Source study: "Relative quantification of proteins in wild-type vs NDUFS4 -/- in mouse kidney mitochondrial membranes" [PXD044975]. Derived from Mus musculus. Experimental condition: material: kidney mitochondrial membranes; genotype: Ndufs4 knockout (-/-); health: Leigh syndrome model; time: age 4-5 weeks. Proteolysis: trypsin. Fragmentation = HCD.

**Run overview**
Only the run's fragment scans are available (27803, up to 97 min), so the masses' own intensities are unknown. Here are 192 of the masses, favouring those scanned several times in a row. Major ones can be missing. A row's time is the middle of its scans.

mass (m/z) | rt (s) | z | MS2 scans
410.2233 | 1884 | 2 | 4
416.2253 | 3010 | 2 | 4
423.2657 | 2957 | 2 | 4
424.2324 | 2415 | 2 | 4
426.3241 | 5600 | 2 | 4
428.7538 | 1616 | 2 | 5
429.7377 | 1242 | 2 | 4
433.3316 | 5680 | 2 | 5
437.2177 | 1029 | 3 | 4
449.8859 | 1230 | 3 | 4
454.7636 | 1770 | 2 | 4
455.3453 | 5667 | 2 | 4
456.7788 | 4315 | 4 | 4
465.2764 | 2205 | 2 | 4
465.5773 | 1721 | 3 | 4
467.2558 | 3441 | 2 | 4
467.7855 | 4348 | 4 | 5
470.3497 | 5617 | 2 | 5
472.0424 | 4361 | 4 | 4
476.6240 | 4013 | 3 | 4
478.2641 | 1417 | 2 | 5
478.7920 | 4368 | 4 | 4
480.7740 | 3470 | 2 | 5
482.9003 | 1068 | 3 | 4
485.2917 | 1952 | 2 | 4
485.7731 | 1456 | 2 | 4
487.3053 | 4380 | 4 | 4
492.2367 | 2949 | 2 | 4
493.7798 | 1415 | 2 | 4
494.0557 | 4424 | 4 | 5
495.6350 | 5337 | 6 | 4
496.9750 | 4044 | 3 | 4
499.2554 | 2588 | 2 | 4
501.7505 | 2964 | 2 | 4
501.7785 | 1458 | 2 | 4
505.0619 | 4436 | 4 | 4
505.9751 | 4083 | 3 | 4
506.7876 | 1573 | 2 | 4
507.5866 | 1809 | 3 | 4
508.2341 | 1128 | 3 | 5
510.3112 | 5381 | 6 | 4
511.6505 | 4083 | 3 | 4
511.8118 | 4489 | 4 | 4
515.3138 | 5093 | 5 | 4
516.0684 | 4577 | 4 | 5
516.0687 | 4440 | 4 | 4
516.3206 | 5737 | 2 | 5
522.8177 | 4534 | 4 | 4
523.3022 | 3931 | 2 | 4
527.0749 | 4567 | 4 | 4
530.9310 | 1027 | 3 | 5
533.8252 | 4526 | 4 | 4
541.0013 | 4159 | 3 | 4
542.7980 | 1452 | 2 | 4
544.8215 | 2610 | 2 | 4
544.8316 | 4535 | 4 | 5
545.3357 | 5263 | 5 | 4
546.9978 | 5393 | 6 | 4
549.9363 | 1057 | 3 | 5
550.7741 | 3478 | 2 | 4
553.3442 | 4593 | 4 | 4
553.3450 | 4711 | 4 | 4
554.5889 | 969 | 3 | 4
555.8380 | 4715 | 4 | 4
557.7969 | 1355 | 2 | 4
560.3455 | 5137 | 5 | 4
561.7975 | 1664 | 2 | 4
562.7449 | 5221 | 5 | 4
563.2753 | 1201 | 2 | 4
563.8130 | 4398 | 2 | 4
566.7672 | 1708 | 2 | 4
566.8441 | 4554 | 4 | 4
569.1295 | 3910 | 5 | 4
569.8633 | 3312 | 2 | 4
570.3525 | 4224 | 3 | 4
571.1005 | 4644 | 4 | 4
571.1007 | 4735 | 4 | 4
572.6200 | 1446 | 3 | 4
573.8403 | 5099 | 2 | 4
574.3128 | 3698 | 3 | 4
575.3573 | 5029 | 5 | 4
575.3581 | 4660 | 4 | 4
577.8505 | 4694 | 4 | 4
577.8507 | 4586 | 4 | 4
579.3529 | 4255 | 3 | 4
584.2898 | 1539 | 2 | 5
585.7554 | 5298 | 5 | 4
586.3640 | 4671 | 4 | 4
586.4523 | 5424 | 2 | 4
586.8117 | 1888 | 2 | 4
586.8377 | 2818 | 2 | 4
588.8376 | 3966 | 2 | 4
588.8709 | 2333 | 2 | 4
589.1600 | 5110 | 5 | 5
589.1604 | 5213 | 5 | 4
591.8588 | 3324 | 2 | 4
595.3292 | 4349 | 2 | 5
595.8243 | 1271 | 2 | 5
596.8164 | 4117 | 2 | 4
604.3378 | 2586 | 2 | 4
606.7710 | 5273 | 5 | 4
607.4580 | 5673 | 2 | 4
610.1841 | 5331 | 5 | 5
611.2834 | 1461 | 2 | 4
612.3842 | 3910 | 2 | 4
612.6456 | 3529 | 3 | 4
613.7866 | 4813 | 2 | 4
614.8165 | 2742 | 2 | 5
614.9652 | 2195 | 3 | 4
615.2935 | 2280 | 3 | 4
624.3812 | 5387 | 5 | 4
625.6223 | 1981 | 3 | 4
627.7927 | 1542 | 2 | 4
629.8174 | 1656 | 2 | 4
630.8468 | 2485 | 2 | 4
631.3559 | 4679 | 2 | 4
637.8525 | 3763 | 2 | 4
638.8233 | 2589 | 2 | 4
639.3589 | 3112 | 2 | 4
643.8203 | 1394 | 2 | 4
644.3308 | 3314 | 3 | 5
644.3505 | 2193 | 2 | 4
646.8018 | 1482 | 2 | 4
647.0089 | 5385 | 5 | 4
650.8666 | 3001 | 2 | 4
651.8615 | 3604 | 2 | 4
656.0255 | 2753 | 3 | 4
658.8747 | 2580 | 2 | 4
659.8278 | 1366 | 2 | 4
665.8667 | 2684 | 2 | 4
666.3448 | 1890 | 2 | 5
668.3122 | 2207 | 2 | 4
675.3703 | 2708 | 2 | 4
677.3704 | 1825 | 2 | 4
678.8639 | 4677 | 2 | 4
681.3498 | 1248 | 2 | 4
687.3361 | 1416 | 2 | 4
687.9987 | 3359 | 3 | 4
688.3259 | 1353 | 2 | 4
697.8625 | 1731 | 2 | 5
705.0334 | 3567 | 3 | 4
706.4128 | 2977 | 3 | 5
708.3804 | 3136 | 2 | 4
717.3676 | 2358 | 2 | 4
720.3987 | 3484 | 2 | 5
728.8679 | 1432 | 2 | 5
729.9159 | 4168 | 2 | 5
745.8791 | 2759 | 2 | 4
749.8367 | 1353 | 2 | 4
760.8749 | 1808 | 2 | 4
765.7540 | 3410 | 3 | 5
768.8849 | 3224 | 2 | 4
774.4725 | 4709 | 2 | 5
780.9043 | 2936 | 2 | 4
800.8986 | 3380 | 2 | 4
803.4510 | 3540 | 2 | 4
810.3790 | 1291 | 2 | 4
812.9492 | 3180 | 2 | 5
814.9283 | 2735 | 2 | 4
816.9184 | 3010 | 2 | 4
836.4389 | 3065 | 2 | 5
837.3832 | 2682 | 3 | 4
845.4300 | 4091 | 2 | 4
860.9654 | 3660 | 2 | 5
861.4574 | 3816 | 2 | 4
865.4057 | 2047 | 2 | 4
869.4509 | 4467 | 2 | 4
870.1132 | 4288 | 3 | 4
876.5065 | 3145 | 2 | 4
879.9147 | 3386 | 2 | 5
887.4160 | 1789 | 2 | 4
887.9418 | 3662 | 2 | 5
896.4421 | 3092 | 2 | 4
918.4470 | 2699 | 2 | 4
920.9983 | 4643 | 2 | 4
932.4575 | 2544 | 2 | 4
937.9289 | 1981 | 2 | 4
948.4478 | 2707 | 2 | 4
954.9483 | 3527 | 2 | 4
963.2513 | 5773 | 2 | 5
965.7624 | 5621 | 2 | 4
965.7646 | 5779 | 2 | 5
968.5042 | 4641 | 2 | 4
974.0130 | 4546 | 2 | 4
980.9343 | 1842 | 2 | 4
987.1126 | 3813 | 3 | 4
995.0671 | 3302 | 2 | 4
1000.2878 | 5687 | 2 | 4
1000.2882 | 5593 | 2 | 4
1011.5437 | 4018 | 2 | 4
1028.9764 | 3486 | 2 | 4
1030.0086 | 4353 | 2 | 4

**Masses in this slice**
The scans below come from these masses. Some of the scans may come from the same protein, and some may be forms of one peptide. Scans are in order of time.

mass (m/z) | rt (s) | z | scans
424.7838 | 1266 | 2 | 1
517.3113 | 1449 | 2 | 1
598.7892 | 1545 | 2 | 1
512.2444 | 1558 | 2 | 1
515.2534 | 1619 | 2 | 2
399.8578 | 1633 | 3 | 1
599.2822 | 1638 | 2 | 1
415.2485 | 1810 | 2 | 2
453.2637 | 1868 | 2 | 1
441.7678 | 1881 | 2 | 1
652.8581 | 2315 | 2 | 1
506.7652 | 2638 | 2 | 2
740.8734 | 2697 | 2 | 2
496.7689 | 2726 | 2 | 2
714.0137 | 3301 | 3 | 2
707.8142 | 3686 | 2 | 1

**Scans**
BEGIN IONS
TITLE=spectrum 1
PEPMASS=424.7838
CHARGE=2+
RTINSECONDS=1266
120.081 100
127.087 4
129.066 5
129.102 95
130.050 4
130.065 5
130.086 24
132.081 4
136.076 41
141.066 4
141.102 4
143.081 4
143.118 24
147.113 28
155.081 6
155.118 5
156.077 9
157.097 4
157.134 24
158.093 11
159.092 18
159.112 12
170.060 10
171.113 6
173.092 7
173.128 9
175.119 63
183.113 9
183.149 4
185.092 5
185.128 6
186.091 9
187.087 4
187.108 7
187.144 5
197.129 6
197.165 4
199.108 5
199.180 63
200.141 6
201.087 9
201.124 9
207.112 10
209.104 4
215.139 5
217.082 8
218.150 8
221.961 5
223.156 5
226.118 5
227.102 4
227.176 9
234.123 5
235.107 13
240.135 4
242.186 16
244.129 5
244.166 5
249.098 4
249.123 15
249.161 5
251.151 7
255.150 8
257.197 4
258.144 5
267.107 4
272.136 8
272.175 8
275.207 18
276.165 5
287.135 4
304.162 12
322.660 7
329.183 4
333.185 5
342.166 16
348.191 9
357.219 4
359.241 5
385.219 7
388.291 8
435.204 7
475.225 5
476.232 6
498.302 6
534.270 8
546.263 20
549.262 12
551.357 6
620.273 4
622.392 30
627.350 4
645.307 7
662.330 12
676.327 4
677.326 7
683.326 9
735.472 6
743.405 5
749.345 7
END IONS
Peak identities: y1 +K at 147.11; y2 +K at 275.21; y3 +L at 388.29; y4 +Y at 551.36; y5 +A at 622.39; y6 +I at 735.47; b2 +LI at 227.18; y1-H2O at 129.10; y1-NH3 at 130.09; y2-H2O at 257.20; a2 at 199.18; int IAY at 348.19; imm(Y) at 136.08
Plausible peptides:
* LIAYLKK 0.90
Source protein: Cytochrome c, somatic (Cycs, P62897)

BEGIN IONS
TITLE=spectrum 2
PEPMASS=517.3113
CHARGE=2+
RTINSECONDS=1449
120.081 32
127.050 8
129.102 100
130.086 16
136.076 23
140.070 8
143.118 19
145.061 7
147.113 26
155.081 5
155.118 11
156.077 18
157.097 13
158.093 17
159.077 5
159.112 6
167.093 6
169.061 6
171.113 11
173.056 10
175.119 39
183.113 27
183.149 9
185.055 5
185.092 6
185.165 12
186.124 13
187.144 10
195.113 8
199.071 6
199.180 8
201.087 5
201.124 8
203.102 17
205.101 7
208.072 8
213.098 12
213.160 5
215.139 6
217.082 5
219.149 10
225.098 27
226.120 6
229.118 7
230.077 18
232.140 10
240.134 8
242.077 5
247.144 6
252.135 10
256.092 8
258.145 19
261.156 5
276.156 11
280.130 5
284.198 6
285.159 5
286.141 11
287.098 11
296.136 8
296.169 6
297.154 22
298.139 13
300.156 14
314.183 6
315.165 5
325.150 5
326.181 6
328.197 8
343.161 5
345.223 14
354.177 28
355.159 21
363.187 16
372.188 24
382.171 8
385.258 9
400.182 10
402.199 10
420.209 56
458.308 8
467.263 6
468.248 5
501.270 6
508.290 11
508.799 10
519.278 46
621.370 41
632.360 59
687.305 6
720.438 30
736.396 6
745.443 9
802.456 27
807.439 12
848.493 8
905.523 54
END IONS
Peak identities: y1 +R at 175.12; y2 +G at 232.14; y3 +L at 345.22; y4 +I at 458.31; y5 +Y at 621.37; y6 +V at 720.44; y7 +Q at 848.49; y8 +G at 905.52; b2 +KG at 186.12; b3 +Q at 314.18; y1-NH3 at 158.09; y3-NH3 at 328.20; b3-H2O at 296.17; b3-NH3 at 297.15; prec-NH3++ at 508.80; int ILG at 284.20; imm(Y) at 136.08
Plausible peptides:
* KGQVYILGR 0.99
Source protein: Argininosuccinate synthase (Ass1, P16460)

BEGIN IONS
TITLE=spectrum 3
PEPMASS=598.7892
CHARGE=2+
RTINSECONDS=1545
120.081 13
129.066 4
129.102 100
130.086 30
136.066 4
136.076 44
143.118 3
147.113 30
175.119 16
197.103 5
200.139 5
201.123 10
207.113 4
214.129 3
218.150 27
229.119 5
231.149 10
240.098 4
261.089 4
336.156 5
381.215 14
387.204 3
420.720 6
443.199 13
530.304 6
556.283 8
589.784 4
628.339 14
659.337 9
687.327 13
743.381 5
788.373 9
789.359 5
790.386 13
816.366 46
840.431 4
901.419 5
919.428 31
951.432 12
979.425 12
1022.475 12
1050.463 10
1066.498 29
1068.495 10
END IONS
Peak identities: y1 +K at 147.11; y2 +A at 218.15; y3 +Y at 381.22; b2 +GR at 214.13; b4 +ND at 443.20; b5 +L at 556.28; b6 +M at 687.33; b7 +E at 816.37; b8 +Y at 979.43; b9 +A at 1050.46; y1-H2O at 129.10; y1-NH3 at 130.09; y2-H2O at 200.14; y2-NH3 at 201.12; b2-NH3 at 197.10; a7 at 788.37; a8 at 951.43; a9 at 1022.48; prec-H2O++ at 589.78; int DL at 229.12; int ME at 261.09; imm(Y) at 136.08
Plausible peptides:
* GRNDLMEYAK 0.99
Source protein: Argininosuccinate synthase (Ass1, P16460)

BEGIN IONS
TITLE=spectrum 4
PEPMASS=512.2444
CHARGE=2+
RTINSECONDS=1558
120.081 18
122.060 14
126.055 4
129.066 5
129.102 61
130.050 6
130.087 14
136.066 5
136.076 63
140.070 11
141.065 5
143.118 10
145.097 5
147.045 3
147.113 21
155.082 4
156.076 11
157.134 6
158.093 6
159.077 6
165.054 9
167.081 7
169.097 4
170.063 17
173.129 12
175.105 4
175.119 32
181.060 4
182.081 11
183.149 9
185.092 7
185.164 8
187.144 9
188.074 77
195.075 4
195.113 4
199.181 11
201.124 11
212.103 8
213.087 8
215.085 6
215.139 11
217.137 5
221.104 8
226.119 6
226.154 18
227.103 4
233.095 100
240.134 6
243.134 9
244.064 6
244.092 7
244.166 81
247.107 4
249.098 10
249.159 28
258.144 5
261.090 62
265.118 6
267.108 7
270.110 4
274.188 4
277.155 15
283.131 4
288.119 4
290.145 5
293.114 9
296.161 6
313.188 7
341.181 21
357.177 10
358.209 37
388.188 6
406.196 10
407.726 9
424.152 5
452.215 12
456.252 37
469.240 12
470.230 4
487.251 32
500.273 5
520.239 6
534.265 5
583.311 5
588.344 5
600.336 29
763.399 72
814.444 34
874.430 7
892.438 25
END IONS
Peak identities: y1 +K at 147.11; y2 +P at 244.17; y3 +N at 358.21; y4 +E at 487.25; y5 +L at 600.34; y6 +Y at 763.40; y7 +E at 892.44; b2 +ME at 261.09; b3 +Y at 424.15; y1-H2O at 129.10; y1-NH3 at 130.09; y2-H2O at 226.15; y3-NH3 at 341.18; y4-H2O at 469.24; y5-NH3 at 583.31; y7-H2O at 874.43; a2 at 233.10; int NP at 212.10; int LE-CO at 215.14; int LE at 243.13; int EN at 244.09; int YL-CO at 249.16; int EY-CO at 265.12; int YL at 277.16; int EY at 293.11; int LEN at 357.18; int EYL-H2O at 388.19; int EYL at 406.20; int YLEN at 520.24; imm(Y) at 136.08
Plausible peptides:
* MEYLENPK 0.99
Source protein: Cytochrome c, somatic (Cycs, P62897) (or a close relative)

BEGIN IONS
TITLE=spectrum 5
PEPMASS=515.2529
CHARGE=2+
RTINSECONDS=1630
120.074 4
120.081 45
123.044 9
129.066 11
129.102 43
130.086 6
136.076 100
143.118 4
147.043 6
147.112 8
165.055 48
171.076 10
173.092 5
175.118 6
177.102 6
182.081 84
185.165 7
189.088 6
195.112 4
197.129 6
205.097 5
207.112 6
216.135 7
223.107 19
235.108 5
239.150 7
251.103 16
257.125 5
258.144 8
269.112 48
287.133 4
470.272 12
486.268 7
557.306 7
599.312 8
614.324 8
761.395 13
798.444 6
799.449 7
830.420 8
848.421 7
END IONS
Peak identities: y1 +Y at 182.08; y2 +S at 269.11; b5 at 486.27; b6 +A at 557.31; b7 +G at 614.32; b8 +F at 761.40; b9 +S at 848.42; y2-H2O at 251.10; b9-H2O at 830.42; int AG at 129.07; int GF-CO at 177.10; int GF at 205.10; int FS-CO at 207.11; int FS at 235.11; int GQA at 257.13; int TGQ at 287.13; imm(F) at 120.08; imm(Y) at 136.08
Plausible peptides:
* KTGQAAGFSY 0.99
Source protein: Cytochrome c, somatic (Cycs, P62897)

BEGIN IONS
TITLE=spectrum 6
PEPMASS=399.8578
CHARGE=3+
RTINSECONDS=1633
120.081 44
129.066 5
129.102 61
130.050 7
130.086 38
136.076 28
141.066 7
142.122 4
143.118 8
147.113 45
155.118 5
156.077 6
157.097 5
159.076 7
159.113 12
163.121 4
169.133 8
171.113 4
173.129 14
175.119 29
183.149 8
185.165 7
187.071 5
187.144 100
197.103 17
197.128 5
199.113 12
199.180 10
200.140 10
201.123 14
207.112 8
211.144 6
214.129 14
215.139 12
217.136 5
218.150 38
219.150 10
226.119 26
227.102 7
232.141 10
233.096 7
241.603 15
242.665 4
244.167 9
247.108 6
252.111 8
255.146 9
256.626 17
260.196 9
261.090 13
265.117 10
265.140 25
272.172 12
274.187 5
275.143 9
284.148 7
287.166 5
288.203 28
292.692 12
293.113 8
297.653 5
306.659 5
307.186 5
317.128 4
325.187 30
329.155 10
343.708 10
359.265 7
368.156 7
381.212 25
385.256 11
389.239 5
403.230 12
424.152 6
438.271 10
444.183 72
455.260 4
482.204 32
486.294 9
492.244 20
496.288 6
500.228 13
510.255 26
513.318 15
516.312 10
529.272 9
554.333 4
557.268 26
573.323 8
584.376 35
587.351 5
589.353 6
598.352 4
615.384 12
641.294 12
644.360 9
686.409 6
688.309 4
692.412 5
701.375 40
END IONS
Against scan 3, the neutral mass is about 0.99 Da heavier. Shared peaks include that scan's b2, y1, y2 and y3. Moved by the same mass: scan 3's b4 to 444.18, b5 to 557.27, b6 to 688.31.
Peak identities: y1 +K at 147.11; y2 +A at 218.15; y3 +Y at 381.21; y4 +E at 510.26; y5 +M at 641.29; b2 +GR at 214.13; b3 +N(deam) at 329.16; b4 +D at 444.18; b5 +L at 557.27; b6 +M at 688.31; y1-H2O at 129.10; y1-NH3 at 130.09; y2-H2O at 200.14; y2-NH3 at 201.12; y4-H2O at 492.24; b2-NH3 at 197.10; b3-H2O++ at 156.08; a5 at 529.27; int MEY at 424.15; imm(Y) at 136.08
Plausible peptides:
* GRN(deam)DLMEYAK 0.99
Source protein: Argininosuccinate synthase (Ass1, P16460)

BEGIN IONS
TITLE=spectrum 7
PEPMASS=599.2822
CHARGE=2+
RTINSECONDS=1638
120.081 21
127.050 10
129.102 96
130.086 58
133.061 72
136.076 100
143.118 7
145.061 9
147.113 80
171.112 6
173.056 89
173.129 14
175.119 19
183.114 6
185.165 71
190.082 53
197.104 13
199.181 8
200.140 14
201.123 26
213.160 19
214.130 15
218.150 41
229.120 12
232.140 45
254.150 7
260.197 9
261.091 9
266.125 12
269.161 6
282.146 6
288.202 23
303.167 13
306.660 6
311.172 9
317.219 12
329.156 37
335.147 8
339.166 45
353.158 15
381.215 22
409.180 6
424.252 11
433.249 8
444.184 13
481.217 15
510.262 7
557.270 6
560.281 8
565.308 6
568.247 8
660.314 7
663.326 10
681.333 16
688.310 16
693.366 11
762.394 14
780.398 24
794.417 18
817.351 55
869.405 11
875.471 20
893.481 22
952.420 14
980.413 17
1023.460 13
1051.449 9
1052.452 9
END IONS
The same neutral mass as scan 6, at another charge and at about the same time. Recurring here: that scan's b3, b4, b5, b6, y1, y2, y3 and y4.
Peak identities: y1 +K at 147.11; y2 +A at 218.15; y3 +Y at 381.22; y4 +E at 510.26; y7 +DLM at 869.41; b2 +GR at 214.13; b3 +N(deam) at 329.16; b4 +D at 444.18; b5 +L at 557.27; b6 +M at 688.31; b7 +E at 817.35; b7++ at 409.18; b8 +Y at 980.41; b9 +A at 1051.45; y1-H2O at 129.10; y1-NH3 at 130.09; y2-H2O at 200.14; y2-NH3 at 201.12; b2-NH3 at 197.10; a6 at 660.31; a8 at 952.42; a9 at 1023.46; imm(Y) at 136.08; b9 isotope at 1052.45
Plausible peptides:
* GRN(deam)DLMEYAK 0.99
Source protein: Argininosuccinate synthase (Ass1, P16460)

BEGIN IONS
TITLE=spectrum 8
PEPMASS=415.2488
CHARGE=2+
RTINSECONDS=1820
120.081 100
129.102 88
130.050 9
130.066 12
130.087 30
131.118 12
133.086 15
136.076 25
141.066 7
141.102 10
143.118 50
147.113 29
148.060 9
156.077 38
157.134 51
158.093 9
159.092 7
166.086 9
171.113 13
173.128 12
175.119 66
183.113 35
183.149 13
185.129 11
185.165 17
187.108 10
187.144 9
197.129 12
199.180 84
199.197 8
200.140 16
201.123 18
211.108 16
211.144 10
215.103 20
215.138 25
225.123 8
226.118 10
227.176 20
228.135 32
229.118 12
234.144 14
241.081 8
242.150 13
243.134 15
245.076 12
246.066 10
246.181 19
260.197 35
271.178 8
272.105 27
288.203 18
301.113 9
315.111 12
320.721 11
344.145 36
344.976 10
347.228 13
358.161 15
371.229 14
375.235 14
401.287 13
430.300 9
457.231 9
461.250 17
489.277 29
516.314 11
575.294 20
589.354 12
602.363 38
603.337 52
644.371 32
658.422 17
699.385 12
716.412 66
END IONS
Peak identities: y1 +R at 175.12; y2 +L at 288.20; y3 +S at 375.24; y4 +N at 489.28; y5 +I at 602.36; y6 +N at 716.41; b2 +IN at 228.14; y1-NH3 at 158.09; y2-NH3 at 271.18; y6-NH3 at 699.39; b2-NH3 at 211.11; a2 at 200.14
Plausible peptides:
* ININSLR 0.99
Source protein: Argininosuccinate synthase (Ass1, P16460)

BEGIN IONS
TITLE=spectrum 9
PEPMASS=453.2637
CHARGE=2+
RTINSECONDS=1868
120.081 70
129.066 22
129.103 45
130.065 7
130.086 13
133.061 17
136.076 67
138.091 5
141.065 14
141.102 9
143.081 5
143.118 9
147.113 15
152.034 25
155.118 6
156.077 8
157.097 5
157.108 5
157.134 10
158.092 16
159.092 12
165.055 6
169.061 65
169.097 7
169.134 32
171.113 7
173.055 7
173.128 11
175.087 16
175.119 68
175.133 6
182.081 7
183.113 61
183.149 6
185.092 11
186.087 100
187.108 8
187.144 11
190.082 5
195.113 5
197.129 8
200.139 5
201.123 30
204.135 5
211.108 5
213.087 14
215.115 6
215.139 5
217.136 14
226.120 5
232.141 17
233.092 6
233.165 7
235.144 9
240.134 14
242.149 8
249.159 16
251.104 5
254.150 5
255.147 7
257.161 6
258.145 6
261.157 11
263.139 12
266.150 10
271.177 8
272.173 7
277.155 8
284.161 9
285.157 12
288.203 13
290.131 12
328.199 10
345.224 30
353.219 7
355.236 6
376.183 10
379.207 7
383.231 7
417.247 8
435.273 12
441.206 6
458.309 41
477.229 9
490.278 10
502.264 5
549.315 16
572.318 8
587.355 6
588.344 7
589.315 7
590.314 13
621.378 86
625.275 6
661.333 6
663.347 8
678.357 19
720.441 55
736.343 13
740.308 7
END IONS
Compared with scan 2, this peptide measures about 128.10 Da lighter. Shared peaks include that scan's y1, y2, y3, y4, y5 and y6. Shifted by that mass: scan 2's b3 to 186.09 (b2 here).
Peak identities: y1 +R at 175.12; y2 +G at 232.14; y3 +L at 345.22; y4 +I at 458.31; y5 +Y at 621.38; y6 +V at 720.44; b2 +GQ at 186.09; b3 +V at 285.16; y1-H2O at 157.11; y2-NH3 at 215.12; y3-NH3 at 328.20; b2-NH3 at 169.06; a2 at 158.09; a3 at 257.16; imm(Y) at 136.08
Plausible peptides:
* GQVYILGR 0.99
Source protein: Argininosuccinate synthase (Ass1, P16460)

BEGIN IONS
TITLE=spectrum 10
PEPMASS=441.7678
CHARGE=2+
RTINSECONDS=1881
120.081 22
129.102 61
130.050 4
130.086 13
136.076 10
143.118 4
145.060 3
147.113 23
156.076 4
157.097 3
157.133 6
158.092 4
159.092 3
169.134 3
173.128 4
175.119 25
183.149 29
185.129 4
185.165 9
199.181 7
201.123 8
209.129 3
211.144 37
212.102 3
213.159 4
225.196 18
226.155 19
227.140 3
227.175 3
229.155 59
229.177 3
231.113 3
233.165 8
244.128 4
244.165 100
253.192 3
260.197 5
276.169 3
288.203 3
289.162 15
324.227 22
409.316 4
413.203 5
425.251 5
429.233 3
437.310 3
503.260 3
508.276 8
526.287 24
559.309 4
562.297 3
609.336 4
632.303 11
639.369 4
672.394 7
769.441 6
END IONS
Peak identities: y1 +K at 147.11; y2 +P at 244.17; y5 +ISD at 559.31; y6 +L at 672.39; y7 +P at 769.44; b2 +IP at 211.14; b3 +L at 324.23; b4 +I at 437.31; b6 +SD at 639.37; y1-H2O at 129.10; y1-NH3 at 130.09; y2-H2O at 226.16; y2-NH3 at 227.14; a2 at 183.15; a4 at 409.32; int ISDP at 413.20; int LISD at 429.23; int PLISD at 526.29
Plausible peptides:
* IPLISDPK 0.99
Source protein: Peroxiredoxin-1 (Prdx1, P35700)

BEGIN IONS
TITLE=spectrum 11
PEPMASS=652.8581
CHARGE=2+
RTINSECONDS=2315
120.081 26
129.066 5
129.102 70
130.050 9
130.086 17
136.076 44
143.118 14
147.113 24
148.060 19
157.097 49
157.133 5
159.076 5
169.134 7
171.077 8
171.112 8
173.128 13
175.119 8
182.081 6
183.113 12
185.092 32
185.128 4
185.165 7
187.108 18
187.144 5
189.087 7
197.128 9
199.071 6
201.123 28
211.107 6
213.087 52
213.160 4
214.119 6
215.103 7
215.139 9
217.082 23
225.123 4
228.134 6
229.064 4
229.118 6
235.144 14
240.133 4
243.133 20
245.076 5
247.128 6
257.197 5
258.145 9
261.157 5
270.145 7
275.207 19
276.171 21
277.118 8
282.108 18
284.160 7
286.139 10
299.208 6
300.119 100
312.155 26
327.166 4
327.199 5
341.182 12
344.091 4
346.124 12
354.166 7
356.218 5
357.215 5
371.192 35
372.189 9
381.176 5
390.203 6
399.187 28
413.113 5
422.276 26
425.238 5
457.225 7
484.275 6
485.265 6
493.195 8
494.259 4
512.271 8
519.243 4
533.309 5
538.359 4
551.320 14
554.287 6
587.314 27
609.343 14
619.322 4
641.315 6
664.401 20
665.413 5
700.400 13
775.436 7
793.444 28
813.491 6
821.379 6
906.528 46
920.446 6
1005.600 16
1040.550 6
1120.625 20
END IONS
Peak identities: y1 +K at 147.11; y2 +K at 275.21; y3 +F at 422.28; y4 +E at 551.32; y5 +I at 664.40; y6 +E at 793.44; y7 +L at 906.53; y8 +V at 1005.60; y9 +D at 1120.63; y10++ +P at 609.34; b2 +SP at 185.09; b3 +D at 300.12; b4 +V at 399.19; b5 +L at 512.27; b6 +E at 641.32; y1-H2O at 129.10; y1-NH3 at 130.09; y2-H2O at 257.20; y4-H2O at 533.31; y6-H2O at 775.44; b3-H2O at 282.11; b4-H2O at 381.18; b5-H2O at 494.26; a2 at 157.10; a4 at 371.19; a5 at 484.28; int PDV at 312.16; int LEI at 356.22; int IEF-H2O at 372.19; int IEF at 390.20; int PDVL at 425.24; int EIEF at 519.24; imm(F) at 120.08
Plausible peptides:
* SPDVLEIEFKK 0.99
Source protein: Argininosuccinate synthase (Ass1, P16460)

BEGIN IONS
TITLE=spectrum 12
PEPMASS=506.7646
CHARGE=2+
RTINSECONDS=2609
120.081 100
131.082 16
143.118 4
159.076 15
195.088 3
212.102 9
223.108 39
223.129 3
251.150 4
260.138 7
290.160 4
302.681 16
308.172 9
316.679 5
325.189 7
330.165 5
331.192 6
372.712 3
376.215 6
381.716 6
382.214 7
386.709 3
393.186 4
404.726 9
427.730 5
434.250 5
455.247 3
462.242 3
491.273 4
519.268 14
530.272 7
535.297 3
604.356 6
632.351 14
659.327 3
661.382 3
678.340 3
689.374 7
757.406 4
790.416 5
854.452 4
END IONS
Peak identities: y2 +FG at 223.11; y5 +HGL at 530.27; y7 +NL at 757.41; y8 +P at 854.45; y8++ at 427.73; b2 +TG at 159.08; b8 at 790.42; b7-H2O at 659.33; b7-H2O++ at 330.17; b8-H2O++ at 386.71; a2 at 131.08; int HG at 195.09; int PN at 212.10; int LH at 251.15; int LHG at 308.17; int PNL at 325.19; int PNLH at 462.24; int PNLHG at 519.27; int PNLHGL at 632.35; imm(F) at 120.08
Plausible peptides:
* TGPNLHGLFG 0.60
* other 0.40
Source protein: Cytochrome c, somatic (Cycs, P62897), if the peptide is right

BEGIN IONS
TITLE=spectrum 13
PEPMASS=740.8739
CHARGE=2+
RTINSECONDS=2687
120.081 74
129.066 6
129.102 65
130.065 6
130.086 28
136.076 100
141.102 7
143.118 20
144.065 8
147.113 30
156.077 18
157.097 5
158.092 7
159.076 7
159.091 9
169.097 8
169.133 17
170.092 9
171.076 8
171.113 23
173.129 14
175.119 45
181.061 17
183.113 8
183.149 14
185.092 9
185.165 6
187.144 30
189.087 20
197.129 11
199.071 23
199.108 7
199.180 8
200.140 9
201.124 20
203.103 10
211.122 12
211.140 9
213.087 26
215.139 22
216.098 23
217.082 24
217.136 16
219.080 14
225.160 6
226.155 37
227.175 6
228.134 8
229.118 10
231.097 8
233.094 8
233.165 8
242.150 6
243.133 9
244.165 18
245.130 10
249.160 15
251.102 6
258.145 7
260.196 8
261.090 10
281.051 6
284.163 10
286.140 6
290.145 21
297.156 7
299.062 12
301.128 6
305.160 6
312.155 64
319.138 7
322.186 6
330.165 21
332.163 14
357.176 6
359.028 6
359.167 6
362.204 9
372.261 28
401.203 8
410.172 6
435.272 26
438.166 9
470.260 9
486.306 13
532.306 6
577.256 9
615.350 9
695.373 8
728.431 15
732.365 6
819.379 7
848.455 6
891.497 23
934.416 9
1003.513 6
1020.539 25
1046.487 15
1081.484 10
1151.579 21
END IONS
Peak identities: y1 +K at 147.11; y3 +PK at 372.26; y4 +N at 486.31; y5 +E at 615.35; y6 +L at 728.43; y7 +Y at 891.50; y8 +E at 1020.54; y9 +M at 1151.58; b2 +DT at 217.08; b3 +L at 330.17; y1-H2O at 129.10; y1-NH3 at 130.09; y8-NH3 at 1003.51; b2-H2O at 199.07; b3-H2O at 312.16; a2 at 189.09; prec-NH3++ at 732.37; int LEN at 357.18; imm(Y) at 136.08
Plausible peptides:
* DTLMEYLENPKK 0.98
Source protein: Cytochrome c, somatic (Cycs, P62897)

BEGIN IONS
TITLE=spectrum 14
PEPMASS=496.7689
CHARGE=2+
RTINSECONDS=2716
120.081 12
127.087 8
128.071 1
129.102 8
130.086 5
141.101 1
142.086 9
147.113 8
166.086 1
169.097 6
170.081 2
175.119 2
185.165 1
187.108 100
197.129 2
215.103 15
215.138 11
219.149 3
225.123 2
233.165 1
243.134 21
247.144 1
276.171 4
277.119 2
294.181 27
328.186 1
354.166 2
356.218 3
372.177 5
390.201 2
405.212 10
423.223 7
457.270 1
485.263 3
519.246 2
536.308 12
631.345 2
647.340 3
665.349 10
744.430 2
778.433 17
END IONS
Peak identities: y1 +K at 147.11; y2 +F at 294.18; y3 +E at 423.22; y4 +I at 536.31; y5 +E at 665.35; y6 +L at 778.43; b2 +DV at 215.10; b3 +L at 328.19; y1-H2O at 129.10; y1-NH3 at 130.09; y2-H2O at 276.17; y3-H2O at 405.21; y5-H2O at 647.34; a2 at 187.11; int LE-CO at 215.14; int LE-H2O at 225.12; int LE at 243.13; int EF at 277.12; int EIE-H2O at 354.17; int LEI at 356.22; int EIE at 372.18; int IEF at 390.20; int LEIE at 485.26; int EIEF at 519.25; imm(F) at 120.08
Plausible peptides:
* DVLEIEFK 0.99
Source protein: Argininosuccinate synthase (Ass1, P16460)

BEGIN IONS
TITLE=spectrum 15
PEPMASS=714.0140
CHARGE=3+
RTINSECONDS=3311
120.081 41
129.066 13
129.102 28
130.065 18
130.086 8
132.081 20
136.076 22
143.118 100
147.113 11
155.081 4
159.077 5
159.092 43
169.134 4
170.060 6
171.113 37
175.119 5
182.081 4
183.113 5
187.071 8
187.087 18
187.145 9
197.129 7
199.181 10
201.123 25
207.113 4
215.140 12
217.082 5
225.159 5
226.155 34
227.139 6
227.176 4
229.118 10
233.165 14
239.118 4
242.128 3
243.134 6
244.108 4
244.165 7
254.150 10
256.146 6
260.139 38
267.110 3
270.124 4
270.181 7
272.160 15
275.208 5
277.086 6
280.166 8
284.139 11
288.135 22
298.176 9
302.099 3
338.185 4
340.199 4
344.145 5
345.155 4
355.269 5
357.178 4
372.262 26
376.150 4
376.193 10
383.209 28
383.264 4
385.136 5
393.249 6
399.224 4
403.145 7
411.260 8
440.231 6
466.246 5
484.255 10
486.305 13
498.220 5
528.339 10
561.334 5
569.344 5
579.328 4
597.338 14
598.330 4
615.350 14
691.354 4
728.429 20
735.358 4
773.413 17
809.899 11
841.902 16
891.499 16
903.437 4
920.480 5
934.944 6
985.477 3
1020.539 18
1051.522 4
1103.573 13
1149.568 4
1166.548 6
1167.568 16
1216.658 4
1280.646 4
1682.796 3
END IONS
Against scan 13, this peptide measures about 659.29 Da heavier. Recurring here: that scan's y1, y3, y4, y5, y6, y7 and y8.
Peak identities: y1 +K at 147.11; y2 +K at 275.21; y3 +P at 372.26; y4 +N at 486.31; y5 +E at 615.35; y6 +L at 728.43; y7 +Y at 891.50; y8 +E at 1020.54; y9 +M(ox) at 1167.57; y10 +L at 1280.65; y11++ +T at 691.35; y14 +GED at 1682.80; y14++ at 841.90; y15++ +W at 934.94; y16++ +T at 985.48; b2 +GI at 171.11; b3 +T at 272.16; y1-H2O at 129.10; y1-NH3 at 130.09; y5-H2O at 597.34; y5-NH3 at 598.33; y9-CH4SO at 1103.57; y9-H2O at 1149.57; y10-CH4SO at 1216.66; y14-CH4SO++ at 809.90; b3-H2O at 254.15; b4-H2O at 440.23; a2 at 143.12; a3 at 244.17; int GED at 302.10; int NPK at 340.20; int TWG at 345.16; int LEN at 357.18; int GEDT at 403.15; imm(Y) at 136.08; imm(W) at 159.09
Plausible peptides:
* GITWGEDTLM(ox)EYLENPKK 0.99
Source protein: Cytochrome c, somatic (Cycs, P62897)

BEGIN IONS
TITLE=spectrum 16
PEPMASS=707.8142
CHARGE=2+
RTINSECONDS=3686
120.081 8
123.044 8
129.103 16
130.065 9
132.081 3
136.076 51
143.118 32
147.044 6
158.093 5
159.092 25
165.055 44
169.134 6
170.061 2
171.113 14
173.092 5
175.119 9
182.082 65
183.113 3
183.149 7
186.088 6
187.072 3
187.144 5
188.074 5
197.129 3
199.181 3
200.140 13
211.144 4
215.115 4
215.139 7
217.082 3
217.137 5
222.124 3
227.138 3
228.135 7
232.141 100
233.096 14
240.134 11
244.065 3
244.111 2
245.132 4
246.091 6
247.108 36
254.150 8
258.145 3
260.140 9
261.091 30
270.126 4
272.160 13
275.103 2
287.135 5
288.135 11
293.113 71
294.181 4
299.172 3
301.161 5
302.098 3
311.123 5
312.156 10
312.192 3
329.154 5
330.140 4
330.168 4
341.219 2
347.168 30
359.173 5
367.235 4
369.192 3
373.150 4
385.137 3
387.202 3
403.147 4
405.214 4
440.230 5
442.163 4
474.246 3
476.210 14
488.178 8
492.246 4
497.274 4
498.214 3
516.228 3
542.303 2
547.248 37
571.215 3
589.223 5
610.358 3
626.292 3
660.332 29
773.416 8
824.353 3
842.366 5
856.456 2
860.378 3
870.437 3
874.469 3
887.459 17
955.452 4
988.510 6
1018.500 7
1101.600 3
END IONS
Compared with scan 15, the neutral mass is about 725.41 Da lighter. Shared peaks include that scan's b2 and b3. Shifted by that mass: that scan's y9 to 442.16 (y3 here).
Peak identities: y1 +Y at 182.08; y2 +E at 311.12; y3 +M at 442.16; b2 +GI at 171.11; b3 +T at 272.16; b8 at 860.38; y2-H2O at 293.11; b3-H2O at 254.15; b4-H2O at 440.23; b6-H2O at 626.29; b8-H2O at 842.37; b9-H2O at 955.45; a2 at 143.12; int GED at 302.10; int DTL-H2O at 312.16; int DTL at 330.17; int WGE at 373.15; int GEDT at 403.15; int WGED at 488.18; imm(Y) at 136.08; imm(W) at 159.09
Plausible peptides:
* GITWGEDTLMEY 0.99
Source protein: Cytochrome c, somatic (Cycs, P62897)

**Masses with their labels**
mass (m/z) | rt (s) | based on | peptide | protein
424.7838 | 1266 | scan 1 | LIAYLKK | Cycs
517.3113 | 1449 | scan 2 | KGQVYILGR | Ass1
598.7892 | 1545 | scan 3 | GRNDLMEYAK | Ass1
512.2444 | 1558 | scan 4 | MEYLENPK | Cycs (or a close relative)
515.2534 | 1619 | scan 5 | KTGQAAGFSY | Cycs
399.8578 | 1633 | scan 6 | GRN(deam)DLMEYAK | Ass1
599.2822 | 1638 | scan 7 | GRN(deam)DLMEYAK | Ass1
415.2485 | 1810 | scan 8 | ININSLR | Ass1
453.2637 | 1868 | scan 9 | GQVYILGR | Ass1
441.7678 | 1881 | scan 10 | IPLISDPK | Prdx1
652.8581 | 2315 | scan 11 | SPDVLEIEFKK | Ass1
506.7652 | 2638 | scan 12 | TGPNLHGLFG (uncertain) | Cycs, if the peptide is right
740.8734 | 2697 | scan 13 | DTLMEYLENPKK | Cycs
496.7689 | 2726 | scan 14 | DVLEIEFK | Ass1
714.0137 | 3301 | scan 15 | GITWGEDTLM(ox)EYLENPKK | Cycs
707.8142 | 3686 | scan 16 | GITWGEDTLMEY | Cycs

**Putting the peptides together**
- Scans 1, 4, 5, 13, 15 and 16: 6 peptides of Cytochrome c, somatic (Cycs, P62897). These scans cover residues 40-49, 57-74 and 95-101 of its 105 residues. 1 of the peptides could also come from a close relative. Scan 12 may belong here too.
- Scans 2, 3, 6, 7, 8, 9, 11 and 14: 6 peptides of Argininosuccinate synthase (Ass1, P16460). These scans cover residues 156-165, 219-229, 355-363 and 392-398 of its 412 residues.